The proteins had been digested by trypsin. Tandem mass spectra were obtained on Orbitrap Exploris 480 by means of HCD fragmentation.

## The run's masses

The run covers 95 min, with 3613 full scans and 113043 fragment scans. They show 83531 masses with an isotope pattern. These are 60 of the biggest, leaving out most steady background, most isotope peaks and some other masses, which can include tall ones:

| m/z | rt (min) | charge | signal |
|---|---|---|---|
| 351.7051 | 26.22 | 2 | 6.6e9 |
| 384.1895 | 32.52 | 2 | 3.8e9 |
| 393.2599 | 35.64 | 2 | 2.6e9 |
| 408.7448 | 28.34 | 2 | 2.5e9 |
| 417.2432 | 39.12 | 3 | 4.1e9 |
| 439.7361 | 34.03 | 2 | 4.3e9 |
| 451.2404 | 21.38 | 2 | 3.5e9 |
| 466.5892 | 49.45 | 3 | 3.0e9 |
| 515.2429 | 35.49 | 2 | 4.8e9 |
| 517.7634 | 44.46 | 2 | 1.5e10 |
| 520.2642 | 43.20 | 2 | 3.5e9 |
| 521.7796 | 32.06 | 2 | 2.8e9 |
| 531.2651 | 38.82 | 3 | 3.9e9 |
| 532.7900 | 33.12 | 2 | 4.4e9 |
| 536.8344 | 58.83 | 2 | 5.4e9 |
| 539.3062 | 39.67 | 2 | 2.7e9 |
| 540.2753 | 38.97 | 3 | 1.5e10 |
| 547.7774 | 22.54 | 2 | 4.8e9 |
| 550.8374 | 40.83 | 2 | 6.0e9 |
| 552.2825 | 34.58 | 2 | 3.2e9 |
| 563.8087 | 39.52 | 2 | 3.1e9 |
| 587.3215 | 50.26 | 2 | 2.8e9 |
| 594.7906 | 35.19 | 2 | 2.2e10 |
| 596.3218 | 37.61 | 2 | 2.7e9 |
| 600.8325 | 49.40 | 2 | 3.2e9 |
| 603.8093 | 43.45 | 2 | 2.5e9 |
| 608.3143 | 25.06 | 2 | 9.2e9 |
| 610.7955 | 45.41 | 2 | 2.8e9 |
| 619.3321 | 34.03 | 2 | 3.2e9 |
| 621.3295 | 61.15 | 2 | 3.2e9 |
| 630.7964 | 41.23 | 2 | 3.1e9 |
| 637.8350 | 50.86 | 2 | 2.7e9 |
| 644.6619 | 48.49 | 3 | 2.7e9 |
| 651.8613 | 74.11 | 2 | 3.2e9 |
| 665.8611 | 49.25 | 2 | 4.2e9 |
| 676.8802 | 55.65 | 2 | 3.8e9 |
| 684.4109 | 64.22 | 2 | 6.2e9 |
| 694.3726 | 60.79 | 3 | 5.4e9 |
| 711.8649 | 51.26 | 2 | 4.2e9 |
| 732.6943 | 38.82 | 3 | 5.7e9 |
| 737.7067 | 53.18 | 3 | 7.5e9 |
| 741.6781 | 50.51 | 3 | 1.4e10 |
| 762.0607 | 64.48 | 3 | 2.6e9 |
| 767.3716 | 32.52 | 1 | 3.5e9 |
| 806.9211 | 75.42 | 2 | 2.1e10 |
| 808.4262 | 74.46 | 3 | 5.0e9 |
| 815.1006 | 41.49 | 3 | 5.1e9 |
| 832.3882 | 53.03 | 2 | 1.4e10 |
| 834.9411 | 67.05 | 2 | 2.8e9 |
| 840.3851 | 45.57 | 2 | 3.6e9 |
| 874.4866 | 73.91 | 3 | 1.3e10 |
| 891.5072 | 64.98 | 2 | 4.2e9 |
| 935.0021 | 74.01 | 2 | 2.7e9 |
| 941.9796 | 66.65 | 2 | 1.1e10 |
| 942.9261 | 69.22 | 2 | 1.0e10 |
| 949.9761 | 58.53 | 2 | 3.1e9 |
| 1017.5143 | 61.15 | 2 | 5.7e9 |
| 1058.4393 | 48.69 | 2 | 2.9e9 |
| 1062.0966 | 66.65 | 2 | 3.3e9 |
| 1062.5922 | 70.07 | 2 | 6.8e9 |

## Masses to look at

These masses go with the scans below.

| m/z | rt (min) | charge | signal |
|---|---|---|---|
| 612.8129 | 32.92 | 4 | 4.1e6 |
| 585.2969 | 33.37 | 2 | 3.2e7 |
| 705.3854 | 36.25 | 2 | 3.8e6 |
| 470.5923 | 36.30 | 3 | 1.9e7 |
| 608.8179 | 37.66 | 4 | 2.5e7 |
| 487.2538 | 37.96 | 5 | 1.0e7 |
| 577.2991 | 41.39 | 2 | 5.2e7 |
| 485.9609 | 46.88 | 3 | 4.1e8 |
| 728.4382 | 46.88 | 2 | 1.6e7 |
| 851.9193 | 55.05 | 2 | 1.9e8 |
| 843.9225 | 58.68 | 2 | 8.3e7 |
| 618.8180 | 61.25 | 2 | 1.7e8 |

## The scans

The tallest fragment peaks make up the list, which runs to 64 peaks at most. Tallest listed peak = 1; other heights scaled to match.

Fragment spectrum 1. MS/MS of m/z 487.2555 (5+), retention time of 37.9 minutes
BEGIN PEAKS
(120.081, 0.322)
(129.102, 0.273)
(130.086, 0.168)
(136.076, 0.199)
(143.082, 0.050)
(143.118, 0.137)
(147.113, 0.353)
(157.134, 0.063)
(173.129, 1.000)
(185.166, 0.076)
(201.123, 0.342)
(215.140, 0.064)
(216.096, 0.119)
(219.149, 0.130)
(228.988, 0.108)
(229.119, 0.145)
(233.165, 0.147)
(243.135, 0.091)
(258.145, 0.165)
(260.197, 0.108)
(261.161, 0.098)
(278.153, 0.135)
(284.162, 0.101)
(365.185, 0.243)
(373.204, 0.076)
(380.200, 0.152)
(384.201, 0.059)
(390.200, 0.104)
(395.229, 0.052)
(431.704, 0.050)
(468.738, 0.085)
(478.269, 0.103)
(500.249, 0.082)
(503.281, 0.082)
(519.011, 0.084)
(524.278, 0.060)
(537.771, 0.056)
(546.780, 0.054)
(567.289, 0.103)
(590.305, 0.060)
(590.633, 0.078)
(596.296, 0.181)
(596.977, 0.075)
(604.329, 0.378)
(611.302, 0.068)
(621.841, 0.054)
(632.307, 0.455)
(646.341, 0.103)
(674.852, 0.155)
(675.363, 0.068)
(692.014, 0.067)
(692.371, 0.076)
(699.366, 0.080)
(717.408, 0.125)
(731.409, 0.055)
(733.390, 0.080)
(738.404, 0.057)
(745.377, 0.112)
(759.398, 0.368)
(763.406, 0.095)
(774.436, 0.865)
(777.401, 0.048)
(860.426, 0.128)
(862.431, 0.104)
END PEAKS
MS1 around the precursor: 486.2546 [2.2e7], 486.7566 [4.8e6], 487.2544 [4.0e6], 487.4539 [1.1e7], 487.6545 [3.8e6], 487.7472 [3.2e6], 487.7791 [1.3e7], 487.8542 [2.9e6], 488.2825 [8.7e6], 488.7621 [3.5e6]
Annotated peaks:
147.113  y1 +K
278.153  y2 +M
365.185  y3 +S
478.269  y4 +I
733.390  y7 +SPA
862.431  y8 +E
500.249  y9^2 +H
777.401  y15^2
261.161  b2 +LF
468.738  b9^2
546.780  b11^2 +VG
524.278  b15^3
567.289  b16^3 +E
596.296  b17^3 +S
129.102  y1-H2O
130.086  y1-NH3
233.165  a2
384.201  internal-FVH
120.081  immonium F
Match: LFVHSTGHGVGIEVHESPAISMK - confident, 99%

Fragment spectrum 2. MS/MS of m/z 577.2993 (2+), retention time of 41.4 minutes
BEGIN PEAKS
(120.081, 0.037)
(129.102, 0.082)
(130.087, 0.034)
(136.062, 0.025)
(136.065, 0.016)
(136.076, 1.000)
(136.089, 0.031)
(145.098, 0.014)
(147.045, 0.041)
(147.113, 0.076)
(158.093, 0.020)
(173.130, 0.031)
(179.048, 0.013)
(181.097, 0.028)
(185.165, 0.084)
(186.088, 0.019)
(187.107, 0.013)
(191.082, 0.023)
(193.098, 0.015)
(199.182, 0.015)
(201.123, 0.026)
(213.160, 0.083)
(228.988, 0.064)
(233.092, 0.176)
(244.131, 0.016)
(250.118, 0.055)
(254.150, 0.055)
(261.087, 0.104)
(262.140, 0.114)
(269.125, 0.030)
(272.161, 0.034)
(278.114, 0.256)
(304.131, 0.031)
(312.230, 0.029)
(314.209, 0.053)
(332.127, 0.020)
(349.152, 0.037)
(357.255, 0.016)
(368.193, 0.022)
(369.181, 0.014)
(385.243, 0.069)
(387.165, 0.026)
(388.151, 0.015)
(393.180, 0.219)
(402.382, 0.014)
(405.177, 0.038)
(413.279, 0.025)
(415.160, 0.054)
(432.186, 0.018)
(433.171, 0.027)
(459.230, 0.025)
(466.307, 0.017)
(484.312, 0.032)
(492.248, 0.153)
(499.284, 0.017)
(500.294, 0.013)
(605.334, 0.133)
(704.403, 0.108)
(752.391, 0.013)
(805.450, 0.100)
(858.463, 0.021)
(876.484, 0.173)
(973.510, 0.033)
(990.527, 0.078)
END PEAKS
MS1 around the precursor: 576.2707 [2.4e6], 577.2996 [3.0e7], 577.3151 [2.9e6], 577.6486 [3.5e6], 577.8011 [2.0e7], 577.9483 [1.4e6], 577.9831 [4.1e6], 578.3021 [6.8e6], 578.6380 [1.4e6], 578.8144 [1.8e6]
Annotated peaks:
147.113  y1 +K
262.140  y2 +D
393.180  y3 +M
492.248  y4 +V
605.334  y5 +L
704.403  y6 +V
805.450  y7 +T
876.484  y8 +A
990.527  y9 +N
278.114  b2 +YN
349.152  b3 +A
129.102  y1-H2O
130.087  y1-NH3
244.131  y2-H2O
973.510  y9-NH3
261.087  b2-NH3
332.127  b3-NH3
432.186  b4-H2O
433.171  b4-NH3
250.118  a2
158.093  internal-NA-CO
173.130  internal-TV-CO
185.165  internal-VL-CO
186.088  internal-NA
201.123  internal-TV
213.160  internal-VL
254.150  internal-ATV-H2O
272.161  internal-ATV
312.230  internal-VLV
314.209  internal-TVL
385.243  internal-ATVL
413.279  internal-TVLV
459.230  internal-LVMD
136.076  immonium Y
Match: YNATVLVMDK - confident, 99%

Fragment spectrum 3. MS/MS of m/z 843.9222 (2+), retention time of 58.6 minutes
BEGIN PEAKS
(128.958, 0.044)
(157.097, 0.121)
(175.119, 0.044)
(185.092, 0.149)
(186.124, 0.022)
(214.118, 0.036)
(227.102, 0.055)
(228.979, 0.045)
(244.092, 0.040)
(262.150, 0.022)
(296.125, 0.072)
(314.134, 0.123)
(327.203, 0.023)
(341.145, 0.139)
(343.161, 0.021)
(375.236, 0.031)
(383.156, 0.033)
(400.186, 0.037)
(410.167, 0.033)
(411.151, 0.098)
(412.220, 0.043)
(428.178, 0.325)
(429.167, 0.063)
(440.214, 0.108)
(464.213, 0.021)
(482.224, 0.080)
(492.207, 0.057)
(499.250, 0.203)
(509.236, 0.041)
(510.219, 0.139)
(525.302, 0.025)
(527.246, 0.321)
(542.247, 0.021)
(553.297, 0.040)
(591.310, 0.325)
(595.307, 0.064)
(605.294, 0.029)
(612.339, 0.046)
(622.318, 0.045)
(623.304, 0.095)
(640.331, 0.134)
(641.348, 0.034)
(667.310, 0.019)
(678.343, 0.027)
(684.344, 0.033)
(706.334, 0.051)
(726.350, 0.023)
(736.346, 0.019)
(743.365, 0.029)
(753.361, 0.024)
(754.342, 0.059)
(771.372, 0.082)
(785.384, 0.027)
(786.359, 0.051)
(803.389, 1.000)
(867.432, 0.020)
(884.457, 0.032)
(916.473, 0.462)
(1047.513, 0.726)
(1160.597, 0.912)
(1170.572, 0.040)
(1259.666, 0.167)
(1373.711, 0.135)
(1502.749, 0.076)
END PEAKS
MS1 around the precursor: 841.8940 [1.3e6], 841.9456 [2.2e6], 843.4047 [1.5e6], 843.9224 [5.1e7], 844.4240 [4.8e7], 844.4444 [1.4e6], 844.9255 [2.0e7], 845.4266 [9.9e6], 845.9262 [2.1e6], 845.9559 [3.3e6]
Annotated peaks:
175.119  y1 +R
262.150  y2 +S
375.236  y3 +I
591.310  y5 +SE
706.334  y6 +D
803.389  y7 +P
916.473  y8 +I
1047.513  y9 +M
1160.597  y10 +L
1259.666  y11 +V
1373.711  y12 +N
1502.749  y13 +E
185.092  b2 +SP
314.134  b3 +E
428.178  b4 +N
527.246  b5 +V
640.331  b6 +L
771.372  b7 +M
884.457  b8 +I
785.384  y7-H2O
786.359  y7-NH3
743.365  y13-NH3^2
296.125  b3-H2O
410.167  b4-H2O
411.151  b4-NH3
509.236  b5-H2O
510.219  b5-NH3
622.318  b6-H2O
623.304  b6-NH3
753.361  b7-H2O
754.342  b7-NH3
867.432  b8-NH3
157.097  a2
499.250  a5
612.339  a6
186.124  internal-NV-CO
214.118  internal-NV
227.102  internal-PE
244.092  internal-EN
327.203  internal-NVL
341.145  internal-PEN
343.161  internal-ENV
440.214  internal-PENV
542.247  internal-PDSEI
553.297  internal-PENVL
Match: SPENVLMIPDSEISR - confident, 99%

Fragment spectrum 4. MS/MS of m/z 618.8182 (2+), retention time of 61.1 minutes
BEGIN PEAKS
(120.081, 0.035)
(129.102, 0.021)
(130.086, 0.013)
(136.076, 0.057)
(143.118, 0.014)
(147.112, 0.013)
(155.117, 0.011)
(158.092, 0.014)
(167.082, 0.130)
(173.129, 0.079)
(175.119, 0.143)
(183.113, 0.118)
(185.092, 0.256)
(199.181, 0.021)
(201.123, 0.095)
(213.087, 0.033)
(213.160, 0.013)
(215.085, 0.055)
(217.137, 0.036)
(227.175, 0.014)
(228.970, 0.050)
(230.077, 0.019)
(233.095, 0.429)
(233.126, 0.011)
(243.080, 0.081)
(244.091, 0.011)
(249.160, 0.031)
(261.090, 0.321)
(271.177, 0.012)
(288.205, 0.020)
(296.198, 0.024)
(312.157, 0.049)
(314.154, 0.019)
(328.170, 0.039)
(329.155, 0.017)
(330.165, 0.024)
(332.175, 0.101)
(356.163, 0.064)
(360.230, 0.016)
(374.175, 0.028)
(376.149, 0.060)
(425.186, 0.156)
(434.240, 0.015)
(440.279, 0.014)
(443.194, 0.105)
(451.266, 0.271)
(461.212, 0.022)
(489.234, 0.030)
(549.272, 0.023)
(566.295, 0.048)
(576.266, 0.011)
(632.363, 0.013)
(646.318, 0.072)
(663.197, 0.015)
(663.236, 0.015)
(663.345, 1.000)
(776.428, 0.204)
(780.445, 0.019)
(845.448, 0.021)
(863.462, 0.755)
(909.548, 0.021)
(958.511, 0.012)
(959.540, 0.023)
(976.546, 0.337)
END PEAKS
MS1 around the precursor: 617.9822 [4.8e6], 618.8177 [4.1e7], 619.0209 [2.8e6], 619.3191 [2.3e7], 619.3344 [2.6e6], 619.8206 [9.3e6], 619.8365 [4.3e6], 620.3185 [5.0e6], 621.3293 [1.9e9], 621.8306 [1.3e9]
Annotated peaks:
175.119  y1 +R
288.205  y2 +I
451.266  y3 +Y
566.295  y4 +D
663.345  y5 +P
332.175  y5^2
776.428  y6 +L
863.462  y7 +S
976.546  y8 +I
261.090  b2 +EM
374.175  b3 +I
158.092  y1-NH3
271.177  y2-NH3
434.240  y3-NH3
549.272  y4-NH3
646.318  y5-NH3
845.448  y7-H2O
243.080  b2-H2O
356.163  b3-H2O
443.194  b4-H2O
233.095  a2
173.129  internal-IS-CO
183.113  internal-IS-H2O
185.092  internal-PD-CO
201.123  internal-IS
213.087  internal-PD
376.149  internal-PDY
489.234  internal-LPDY
136.076  immonium Y
Match: EMISLPDYIR - confident, 99%

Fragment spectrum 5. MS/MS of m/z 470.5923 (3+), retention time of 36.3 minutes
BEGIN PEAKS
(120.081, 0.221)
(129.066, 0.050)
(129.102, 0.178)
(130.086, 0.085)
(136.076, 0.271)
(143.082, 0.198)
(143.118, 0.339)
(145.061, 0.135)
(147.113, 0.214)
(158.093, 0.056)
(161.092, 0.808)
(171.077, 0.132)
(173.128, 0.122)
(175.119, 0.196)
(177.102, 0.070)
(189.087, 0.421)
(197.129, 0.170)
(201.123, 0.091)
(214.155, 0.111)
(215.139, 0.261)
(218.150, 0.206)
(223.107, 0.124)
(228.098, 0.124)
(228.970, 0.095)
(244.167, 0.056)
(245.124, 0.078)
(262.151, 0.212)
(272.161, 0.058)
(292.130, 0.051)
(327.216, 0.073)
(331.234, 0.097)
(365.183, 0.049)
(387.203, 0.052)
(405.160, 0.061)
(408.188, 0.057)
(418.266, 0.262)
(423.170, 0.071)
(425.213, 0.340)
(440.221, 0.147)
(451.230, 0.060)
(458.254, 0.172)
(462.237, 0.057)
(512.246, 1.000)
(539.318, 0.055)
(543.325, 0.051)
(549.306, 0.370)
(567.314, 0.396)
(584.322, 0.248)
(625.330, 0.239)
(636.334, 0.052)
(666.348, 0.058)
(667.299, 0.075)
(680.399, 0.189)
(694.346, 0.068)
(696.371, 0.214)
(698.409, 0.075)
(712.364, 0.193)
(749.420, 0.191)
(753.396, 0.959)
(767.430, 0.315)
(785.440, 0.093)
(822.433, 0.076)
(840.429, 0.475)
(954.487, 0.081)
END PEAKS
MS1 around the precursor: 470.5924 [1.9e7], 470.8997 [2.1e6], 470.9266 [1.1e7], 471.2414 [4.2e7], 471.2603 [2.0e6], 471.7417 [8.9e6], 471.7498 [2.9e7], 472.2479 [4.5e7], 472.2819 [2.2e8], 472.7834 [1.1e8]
Annotated peaks:
175.119  y1 +R
262.151  y2 +S
425.213  y3 +Y
512.246  y4 +S
625.330  y5 +L
712.364  y6 +S
954.487  y8 +EL
584.322  y10^2 +AK(me)
698.409  b6
785.440  b7 +S
158.093  y1-NH3
245.124  y2-NH3
408.188  y3-NH3
694.346  y6-H2O
567.314  b5-H2O
680.399  b6-H2O
767.430  b7-H2O
215.139  a2
136.076  immonium Y
Match: EIAK(me)ELSLSYSR - fairly confident, 85%

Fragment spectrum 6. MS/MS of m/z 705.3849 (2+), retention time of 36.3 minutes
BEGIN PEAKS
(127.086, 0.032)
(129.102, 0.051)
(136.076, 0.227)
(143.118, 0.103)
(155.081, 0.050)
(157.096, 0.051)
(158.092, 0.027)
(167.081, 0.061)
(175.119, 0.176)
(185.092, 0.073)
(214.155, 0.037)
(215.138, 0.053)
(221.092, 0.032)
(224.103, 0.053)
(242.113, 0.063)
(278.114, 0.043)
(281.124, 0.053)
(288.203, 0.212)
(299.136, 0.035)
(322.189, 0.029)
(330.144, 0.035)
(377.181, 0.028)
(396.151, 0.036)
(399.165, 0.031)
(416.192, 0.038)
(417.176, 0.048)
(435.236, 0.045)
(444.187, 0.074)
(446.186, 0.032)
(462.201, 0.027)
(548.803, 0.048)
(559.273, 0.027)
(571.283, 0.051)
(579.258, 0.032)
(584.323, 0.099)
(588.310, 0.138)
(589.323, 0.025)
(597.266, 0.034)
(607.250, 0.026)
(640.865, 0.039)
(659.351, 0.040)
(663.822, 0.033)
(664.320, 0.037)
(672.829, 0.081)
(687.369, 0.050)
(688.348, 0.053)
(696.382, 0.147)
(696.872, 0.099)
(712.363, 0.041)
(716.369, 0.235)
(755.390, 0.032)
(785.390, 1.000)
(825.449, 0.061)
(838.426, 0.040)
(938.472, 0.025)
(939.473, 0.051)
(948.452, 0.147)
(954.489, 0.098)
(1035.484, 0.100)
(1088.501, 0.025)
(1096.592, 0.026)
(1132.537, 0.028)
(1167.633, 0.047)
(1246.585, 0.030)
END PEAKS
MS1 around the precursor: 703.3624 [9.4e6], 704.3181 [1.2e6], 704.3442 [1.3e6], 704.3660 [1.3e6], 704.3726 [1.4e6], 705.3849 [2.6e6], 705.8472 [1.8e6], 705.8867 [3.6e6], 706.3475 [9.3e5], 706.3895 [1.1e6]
Same neutral mass as scan 5, in a different charge state and at about the same time. Shared peaks include scan 5's y1, y6, y8 and y10^2.
Annotated peaks:
175.119  y1 +R
712.363  y6
825.449  y7 +L
954.489  y8 +E
1096.592  y9 +K(me)
548.803  y9^2
1167.633  y10 +A
584.323  y10^2
640.865  y11^2 +I
158.092  y1-NH3
215.138  a2
696.382  p-H2O^2
696.872  p-NH3^2
136.076  immonium Y
Match: EIAK(me)ELSLSYSR - fairly confident, 90%

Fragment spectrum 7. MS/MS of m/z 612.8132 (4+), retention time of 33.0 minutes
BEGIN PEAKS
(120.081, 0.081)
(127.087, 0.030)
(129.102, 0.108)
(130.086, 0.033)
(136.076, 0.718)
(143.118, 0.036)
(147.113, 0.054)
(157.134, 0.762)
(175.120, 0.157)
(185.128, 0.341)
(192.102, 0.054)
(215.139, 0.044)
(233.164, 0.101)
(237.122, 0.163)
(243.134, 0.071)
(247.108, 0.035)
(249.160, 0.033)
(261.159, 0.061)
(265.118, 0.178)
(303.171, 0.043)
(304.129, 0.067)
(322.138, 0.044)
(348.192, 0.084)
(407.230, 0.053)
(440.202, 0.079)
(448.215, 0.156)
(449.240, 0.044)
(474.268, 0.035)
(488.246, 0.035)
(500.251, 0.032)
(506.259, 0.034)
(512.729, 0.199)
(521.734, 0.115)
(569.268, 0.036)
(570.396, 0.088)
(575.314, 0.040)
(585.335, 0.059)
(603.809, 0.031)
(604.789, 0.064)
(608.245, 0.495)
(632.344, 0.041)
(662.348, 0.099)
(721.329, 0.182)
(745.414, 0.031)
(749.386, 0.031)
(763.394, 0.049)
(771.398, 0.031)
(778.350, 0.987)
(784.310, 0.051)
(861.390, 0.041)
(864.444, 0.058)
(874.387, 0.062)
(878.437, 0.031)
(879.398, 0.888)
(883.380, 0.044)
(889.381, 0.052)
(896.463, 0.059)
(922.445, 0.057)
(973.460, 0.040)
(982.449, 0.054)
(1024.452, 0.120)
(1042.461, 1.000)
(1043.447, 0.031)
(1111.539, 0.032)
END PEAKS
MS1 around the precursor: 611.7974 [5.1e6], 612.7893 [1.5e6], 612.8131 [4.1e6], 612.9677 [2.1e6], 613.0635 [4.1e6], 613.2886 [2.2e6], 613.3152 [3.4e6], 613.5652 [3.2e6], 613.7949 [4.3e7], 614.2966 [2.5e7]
Relative to scan 1, this peptide measures about 15.98 Da heavier. Recurring here: scan 1's b2 and y1. Shifted by that mass: that scan's y7 to 749.386.
Annotated peaks:
147.113  y1 +K
662.348  y6
749.386  y7 +S
261.159  b2 +LF
129.102  y1-H2O
130.086  y1-NH3
233.164  a2
120.081  immonium F
Match: LFVHSTGHGVGIEVHESPAISM(ox)K - tentative, 60%
Apparently also in the isolation window: AMTVHGGYGVTTSTGLER (3+, m/z 612.97): y1 175.120, y4 474.268, y5 575.314, y7 763.394, y8 864.444, b9 874.387, b10 973.460

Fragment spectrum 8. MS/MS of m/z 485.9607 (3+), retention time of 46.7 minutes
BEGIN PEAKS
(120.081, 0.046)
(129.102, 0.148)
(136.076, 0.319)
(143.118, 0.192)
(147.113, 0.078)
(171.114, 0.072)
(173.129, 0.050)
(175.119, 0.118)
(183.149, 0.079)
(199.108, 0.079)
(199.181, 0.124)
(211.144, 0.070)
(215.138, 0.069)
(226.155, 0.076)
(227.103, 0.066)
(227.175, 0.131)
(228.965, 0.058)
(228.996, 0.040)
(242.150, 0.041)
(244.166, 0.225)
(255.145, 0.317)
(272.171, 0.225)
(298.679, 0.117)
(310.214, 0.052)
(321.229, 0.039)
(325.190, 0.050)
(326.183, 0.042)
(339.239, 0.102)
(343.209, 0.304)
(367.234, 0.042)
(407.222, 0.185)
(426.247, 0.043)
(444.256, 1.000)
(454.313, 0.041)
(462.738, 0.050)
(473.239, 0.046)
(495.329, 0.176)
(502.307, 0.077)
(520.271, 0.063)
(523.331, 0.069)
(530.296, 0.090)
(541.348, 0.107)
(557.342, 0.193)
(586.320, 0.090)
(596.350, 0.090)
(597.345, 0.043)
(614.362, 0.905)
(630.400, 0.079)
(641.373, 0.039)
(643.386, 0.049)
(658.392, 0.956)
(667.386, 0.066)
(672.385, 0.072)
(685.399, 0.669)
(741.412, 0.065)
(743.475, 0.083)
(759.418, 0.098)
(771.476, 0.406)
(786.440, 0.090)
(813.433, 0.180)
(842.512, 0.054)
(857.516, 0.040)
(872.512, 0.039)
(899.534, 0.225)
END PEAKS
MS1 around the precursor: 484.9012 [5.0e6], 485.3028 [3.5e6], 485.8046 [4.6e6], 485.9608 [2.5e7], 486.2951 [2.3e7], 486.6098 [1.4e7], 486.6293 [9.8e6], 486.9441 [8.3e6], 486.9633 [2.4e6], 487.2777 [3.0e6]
Annotated peaks:
175.119  y1 +R
272.171  y2 +P
343.209  y3 +A
444.256  y4 +T
557.342  y5 +L
614.362  y6 +G
685.399  y7 +A
226.155  b2 +KP
339.239  b3 +I
495.329  b5 +VG
658.392  b6 +Y
771.476  b7 +I
842.512  b8 +A
899.534  b9 +G
255.145  y2-NH3
326.183  y3-NH3
426.247  y4-H2O
596.350  y6-H2O
298.679  y6-H2O^2
667.386  y7-H2O
321.229  b3-H2O
211.144  b4-NH3^2
630.400  a6
143.118  internal-GL-CO
171.114  internal-GL
215.138  internal-LT
242.150  internal-IAG
310.214  internal-PIV
367.234  internal-PIVG
530.296  internal-PIVGY
643.386  internal-PIVGYI
136.076  immonium Y
Match: KPIVGYIAGLTAPR - confident, 99%

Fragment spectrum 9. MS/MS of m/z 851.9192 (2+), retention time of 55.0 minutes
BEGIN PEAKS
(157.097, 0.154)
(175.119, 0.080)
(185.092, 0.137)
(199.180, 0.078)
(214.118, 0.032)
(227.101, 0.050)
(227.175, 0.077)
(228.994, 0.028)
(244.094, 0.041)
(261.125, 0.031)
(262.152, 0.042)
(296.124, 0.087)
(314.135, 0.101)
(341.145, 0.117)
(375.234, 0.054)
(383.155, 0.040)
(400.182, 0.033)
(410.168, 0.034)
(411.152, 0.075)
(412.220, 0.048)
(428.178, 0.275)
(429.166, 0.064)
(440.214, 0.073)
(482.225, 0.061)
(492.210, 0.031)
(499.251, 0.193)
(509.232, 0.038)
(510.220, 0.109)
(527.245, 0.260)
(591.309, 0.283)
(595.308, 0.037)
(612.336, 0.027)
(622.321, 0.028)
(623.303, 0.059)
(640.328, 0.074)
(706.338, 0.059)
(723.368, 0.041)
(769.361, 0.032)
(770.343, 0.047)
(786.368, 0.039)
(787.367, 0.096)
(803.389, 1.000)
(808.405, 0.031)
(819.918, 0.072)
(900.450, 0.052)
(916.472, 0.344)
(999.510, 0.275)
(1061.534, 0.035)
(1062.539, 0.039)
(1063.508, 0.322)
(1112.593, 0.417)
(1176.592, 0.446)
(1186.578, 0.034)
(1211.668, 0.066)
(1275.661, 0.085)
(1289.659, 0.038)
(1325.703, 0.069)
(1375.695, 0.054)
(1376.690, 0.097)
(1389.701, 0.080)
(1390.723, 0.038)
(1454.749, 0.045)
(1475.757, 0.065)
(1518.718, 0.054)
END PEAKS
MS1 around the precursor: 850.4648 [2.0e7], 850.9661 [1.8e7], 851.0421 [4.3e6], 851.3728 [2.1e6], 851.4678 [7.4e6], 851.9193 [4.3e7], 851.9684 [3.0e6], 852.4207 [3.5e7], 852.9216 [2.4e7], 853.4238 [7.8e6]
Against scan 3, this peptide measures about 15.99 Da heavier. The peaks in common include that scan's b6, y1, y2, y3, y5, y6, y7 and y8. Shifted by that mass: that scan's b7 to 787.367, b8 to 900.450, y9 to 1063.508, y10 to 1176.592, y11 to 1275.661.
Annotated peaks:
175.119  y1 +R
262.152  y2 +S
375.234  y3 +I
591.309  y5 +SE
706.338  y6 +D
803.389  y7 +P
916.472  y8 +I
1063.508  y9 +M(ox)
1176.592  y10 +L
1275.661  y11 +V
1389.701  y12 +N
808.405  y14^2 +PE
185.092  b2 +SP
314.135  b3 +E
428.178  b4 +N
527.245  b5 +V
640.328  b6 +L
787.367  b7 +M(ox)
900.450  b8 +I
786.368  y7-NH3
999.510  y9-CH4SO
1112.593  y10-CH4SO
1211.668  y11-CH4SO
1325.703  y12-CH4SO
1454.749  y13-CH4SO
296.124  b3-H2O
410.168  b4-H2O
411.152  b4-NH3
509.232  b5-H2O
510.220  b5-NH3
622.321  b6-H2O
623.303  b6-NH3
723.368  b7-CH4SO
769.361  b7-H2O
770.343  b7-NH3
157.097  a2
400.182  a4
499.251  a5
612.336  a6
819.918  p-CH4SO^2
214.118  internal-NV
227.101  internal-PE
244.094  internal-EN
261.125  internal-LM(ox)
341.145  internal-PEN
440.214  internal-PENV
Match: SPENVLM(ox)IPDSEISR - confident, 99%

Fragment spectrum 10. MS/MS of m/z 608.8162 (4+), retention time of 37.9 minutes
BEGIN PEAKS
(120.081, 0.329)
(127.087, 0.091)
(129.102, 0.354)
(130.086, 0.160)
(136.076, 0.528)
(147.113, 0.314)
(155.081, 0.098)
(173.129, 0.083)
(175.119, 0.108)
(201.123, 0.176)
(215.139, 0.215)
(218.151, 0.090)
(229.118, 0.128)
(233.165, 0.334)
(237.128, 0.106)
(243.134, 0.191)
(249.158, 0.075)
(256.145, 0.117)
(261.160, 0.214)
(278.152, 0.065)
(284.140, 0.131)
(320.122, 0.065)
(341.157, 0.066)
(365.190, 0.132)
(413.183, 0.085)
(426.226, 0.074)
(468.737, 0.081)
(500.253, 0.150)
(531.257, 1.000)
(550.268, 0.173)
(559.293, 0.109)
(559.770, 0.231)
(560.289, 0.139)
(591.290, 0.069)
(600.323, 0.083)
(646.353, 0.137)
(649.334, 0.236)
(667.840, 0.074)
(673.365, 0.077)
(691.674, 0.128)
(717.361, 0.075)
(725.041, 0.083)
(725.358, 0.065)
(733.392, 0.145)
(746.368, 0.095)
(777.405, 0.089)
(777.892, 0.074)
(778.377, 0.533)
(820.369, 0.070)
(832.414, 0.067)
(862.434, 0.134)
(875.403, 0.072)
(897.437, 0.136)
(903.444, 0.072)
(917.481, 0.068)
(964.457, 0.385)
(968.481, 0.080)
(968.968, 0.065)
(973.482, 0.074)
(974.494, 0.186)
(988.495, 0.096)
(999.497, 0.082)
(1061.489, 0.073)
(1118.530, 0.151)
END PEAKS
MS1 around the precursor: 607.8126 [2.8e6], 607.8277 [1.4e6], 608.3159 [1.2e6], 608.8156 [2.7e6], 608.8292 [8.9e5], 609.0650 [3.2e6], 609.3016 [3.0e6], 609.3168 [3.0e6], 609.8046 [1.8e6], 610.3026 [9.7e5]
The same neutral mass as scan 1, at another charge and at about the same time. Recurring here: scan 1's b9^2, y1, y2, y3, y7, y8, y9^2 and y15^2.
Annotated peaks:
147.113  y1 +K
278.152  y2 +M
365.190  y3 +S
646.353  y6 +PAI
733.392  y7 +S
862.434  y8 +E
999.497  y9 +H
500.253  y9^2
777.405  y15^2
968.481  y19^2
691.674  y20^3 +H
261.160  b2 +LF
468.737  b9^2
667.840  b13^2
129.102  y1-H2O
130.086  y1-NH3
968.968  b19-H2O^2
233.165  a2
120.081  immonium F
Match: LFVHSTGHGVGIEVHESPAISMK - confident, 99%

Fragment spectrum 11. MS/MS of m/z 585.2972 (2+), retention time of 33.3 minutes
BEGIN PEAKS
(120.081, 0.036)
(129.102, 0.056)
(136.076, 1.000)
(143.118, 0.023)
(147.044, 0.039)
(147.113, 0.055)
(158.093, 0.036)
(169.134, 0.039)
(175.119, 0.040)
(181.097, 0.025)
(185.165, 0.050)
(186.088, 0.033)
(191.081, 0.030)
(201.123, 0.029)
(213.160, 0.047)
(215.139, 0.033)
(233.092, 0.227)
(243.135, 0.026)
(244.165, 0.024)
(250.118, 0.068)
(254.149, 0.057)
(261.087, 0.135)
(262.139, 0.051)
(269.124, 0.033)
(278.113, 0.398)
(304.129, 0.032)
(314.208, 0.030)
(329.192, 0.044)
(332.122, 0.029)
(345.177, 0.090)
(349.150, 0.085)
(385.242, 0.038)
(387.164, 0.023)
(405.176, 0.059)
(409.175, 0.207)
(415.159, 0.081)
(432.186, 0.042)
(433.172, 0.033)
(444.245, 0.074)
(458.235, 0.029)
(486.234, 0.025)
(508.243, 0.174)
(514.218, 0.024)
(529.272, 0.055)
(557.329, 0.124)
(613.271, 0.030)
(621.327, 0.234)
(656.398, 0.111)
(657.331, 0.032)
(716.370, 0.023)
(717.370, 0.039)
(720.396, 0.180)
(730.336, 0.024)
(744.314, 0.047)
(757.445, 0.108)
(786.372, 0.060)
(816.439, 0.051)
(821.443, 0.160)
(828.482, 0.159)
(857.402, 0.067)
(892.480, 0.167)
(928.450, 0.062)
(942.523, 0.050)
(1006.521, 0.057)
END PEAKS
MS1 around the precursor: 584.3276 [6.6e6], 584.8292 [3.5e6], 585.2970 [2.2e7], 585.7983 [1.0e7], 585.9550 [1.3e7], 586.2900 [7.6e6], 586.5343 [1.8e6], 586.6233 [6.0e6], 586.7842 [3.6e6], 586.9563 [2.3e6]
Relative to scan 2, the neutral mass is about 16.00 Da heavier. The peaks in common include that scan's b2, b3, y1 and y2. Moved by the same mass: scan 2's y3 to 409.175, y4 to 508.243, y5 to 621.327, y6 to 720.396, y7 to 821.443.
Annotated peaks:
147.113  y1 +K
262.139  y2 +D
409.175  y3 +M(ox)
508.243  y4 +V
621.327  y5 +L
720.396  y6 +V
821.443  y7 +T
892.480  y8 +A
1006.521  y9 +N
278.113  b2 +YN
349.150  b3 +A
129.102  y1-H2O
345.177  y3-CH4SO
444.245  y4-CH4SO
557.329  y5-CH4SO
656.398  y6-CH4SO
757.445  y7-CH4SO
828.482  y8-CH4SO
942.523  y9-CH4SO
261.087  b2-NH3
332.122  b3-NH3
432.186  b4-H2O
433.172  b4-NH3
250.118  a2
158.093  internal-NA-CO
185.165  internal-VL-CO
186.088  internal-NA
201.123  internal-TV
213.160  internal-VL
314.208  internal-TVL
385.242  internal-ATVL
136.076  immonium Y
Match: YNATVLVM(ox)DK - confident, 99%

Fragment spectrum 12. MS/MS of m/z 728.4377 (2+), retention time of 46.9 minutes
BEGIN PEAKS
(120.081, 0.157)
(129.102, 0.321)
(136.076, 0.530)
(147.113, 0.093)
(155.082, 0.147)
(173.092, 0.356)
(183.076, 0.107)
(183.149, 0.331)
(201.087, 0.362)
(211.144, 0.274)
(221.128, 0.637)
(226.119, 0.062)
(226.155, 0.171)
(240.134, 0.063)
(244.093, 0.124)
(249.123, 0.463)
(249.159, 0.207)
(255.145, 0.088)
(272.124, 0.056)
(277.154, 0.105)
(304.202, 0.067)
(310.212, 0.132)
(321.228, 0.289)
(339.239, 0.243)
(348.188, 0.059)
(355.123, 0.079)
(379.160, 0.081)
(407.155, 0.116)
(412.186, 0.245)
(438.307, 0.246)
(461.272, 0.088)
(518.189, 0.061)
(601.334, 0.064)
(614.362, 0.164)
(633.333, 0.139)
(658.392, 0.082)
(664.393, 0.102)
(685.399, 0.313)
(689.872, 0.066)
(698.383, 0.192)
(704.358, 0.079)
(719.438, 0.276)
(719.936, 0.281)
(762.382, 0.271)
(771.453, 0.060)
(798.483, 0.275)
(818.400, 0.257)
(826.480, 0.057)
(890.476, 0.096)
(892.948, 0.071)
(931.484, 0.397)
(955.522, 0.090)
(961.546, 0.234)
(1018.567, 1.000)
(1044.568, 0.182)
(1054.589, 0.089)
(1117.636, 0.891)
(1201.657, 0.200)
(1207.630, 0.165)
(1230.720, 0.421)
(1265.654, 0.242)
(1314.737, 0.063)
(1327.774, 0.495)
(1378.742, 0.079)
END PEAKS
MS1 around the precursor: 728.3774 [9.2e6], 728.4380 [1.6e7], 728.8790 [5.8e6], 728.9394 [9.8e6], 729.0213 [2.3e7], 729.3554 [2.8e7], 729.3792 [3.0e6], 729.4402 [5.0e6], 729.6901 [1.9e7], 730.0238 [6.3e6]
The same neutral mass as scan 8, in a different charge state and at about the same time. The peaks in common include that scan's b2, b3, b6, y6 and y7.
Annotated peaks:
614.362  y6
685.399  y7 +A
798.483  y8 +I
961.546  y9 +Y
1018.567  y10 +G
1117.636  y11 +V
1230.720  y12 +I
1327.774  y13 +P
664.393  y13^2
226.155  b2 +KP
339.239  b3 +I
438.307  b4 +V
658.392  b6 +GY
255.145  y2-NH3
321.228  b3-H2O
719.438  p-H2O^2
155.082  internal-TA-H2O
173.092  internal-TA
183.149  internal-PI-CO
211.144  internal-PI
249.159  internal-YI-CO
277.154  internal-YI
310.212  internal-PIV
136.076  immonium Y
719.936  p-H2O^2 13C
Match: KPIVGYIAGLTAPR - confident, 99%

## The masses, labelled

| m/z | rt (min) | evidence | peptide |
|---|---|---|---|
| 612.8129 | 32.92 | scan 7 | LFVHSTGHGVGIEVHESPAISM(ox)K (uncertain) |
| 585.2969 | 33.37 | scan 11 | YNATVLVM(ox)DK |
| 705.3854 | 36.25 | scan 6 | EIAK(me)ELSLSYSR |
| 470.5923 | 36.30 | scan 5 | EIAK(me)ELSLSYSR |
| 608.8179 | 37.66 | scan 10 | LFVHSTGHGVGIEVHESPAISMK |
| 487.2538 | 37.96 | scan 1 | LFVHSTGHGVGIEVHESPAISMK |
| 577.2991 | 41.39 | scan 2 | YNATVLVMDK |
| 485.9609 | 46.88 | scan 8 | KPIVGYIAGLTAPR |
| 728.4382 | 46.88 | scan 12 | KPIVGYIAGLTAPR |
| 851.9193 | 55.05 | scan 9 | SPENVLM(ox)IPDSEISR |
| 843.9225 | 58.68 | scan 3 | SPENVLMIPDSEISR |
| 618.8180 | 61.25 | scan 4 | EMISLPDYIR |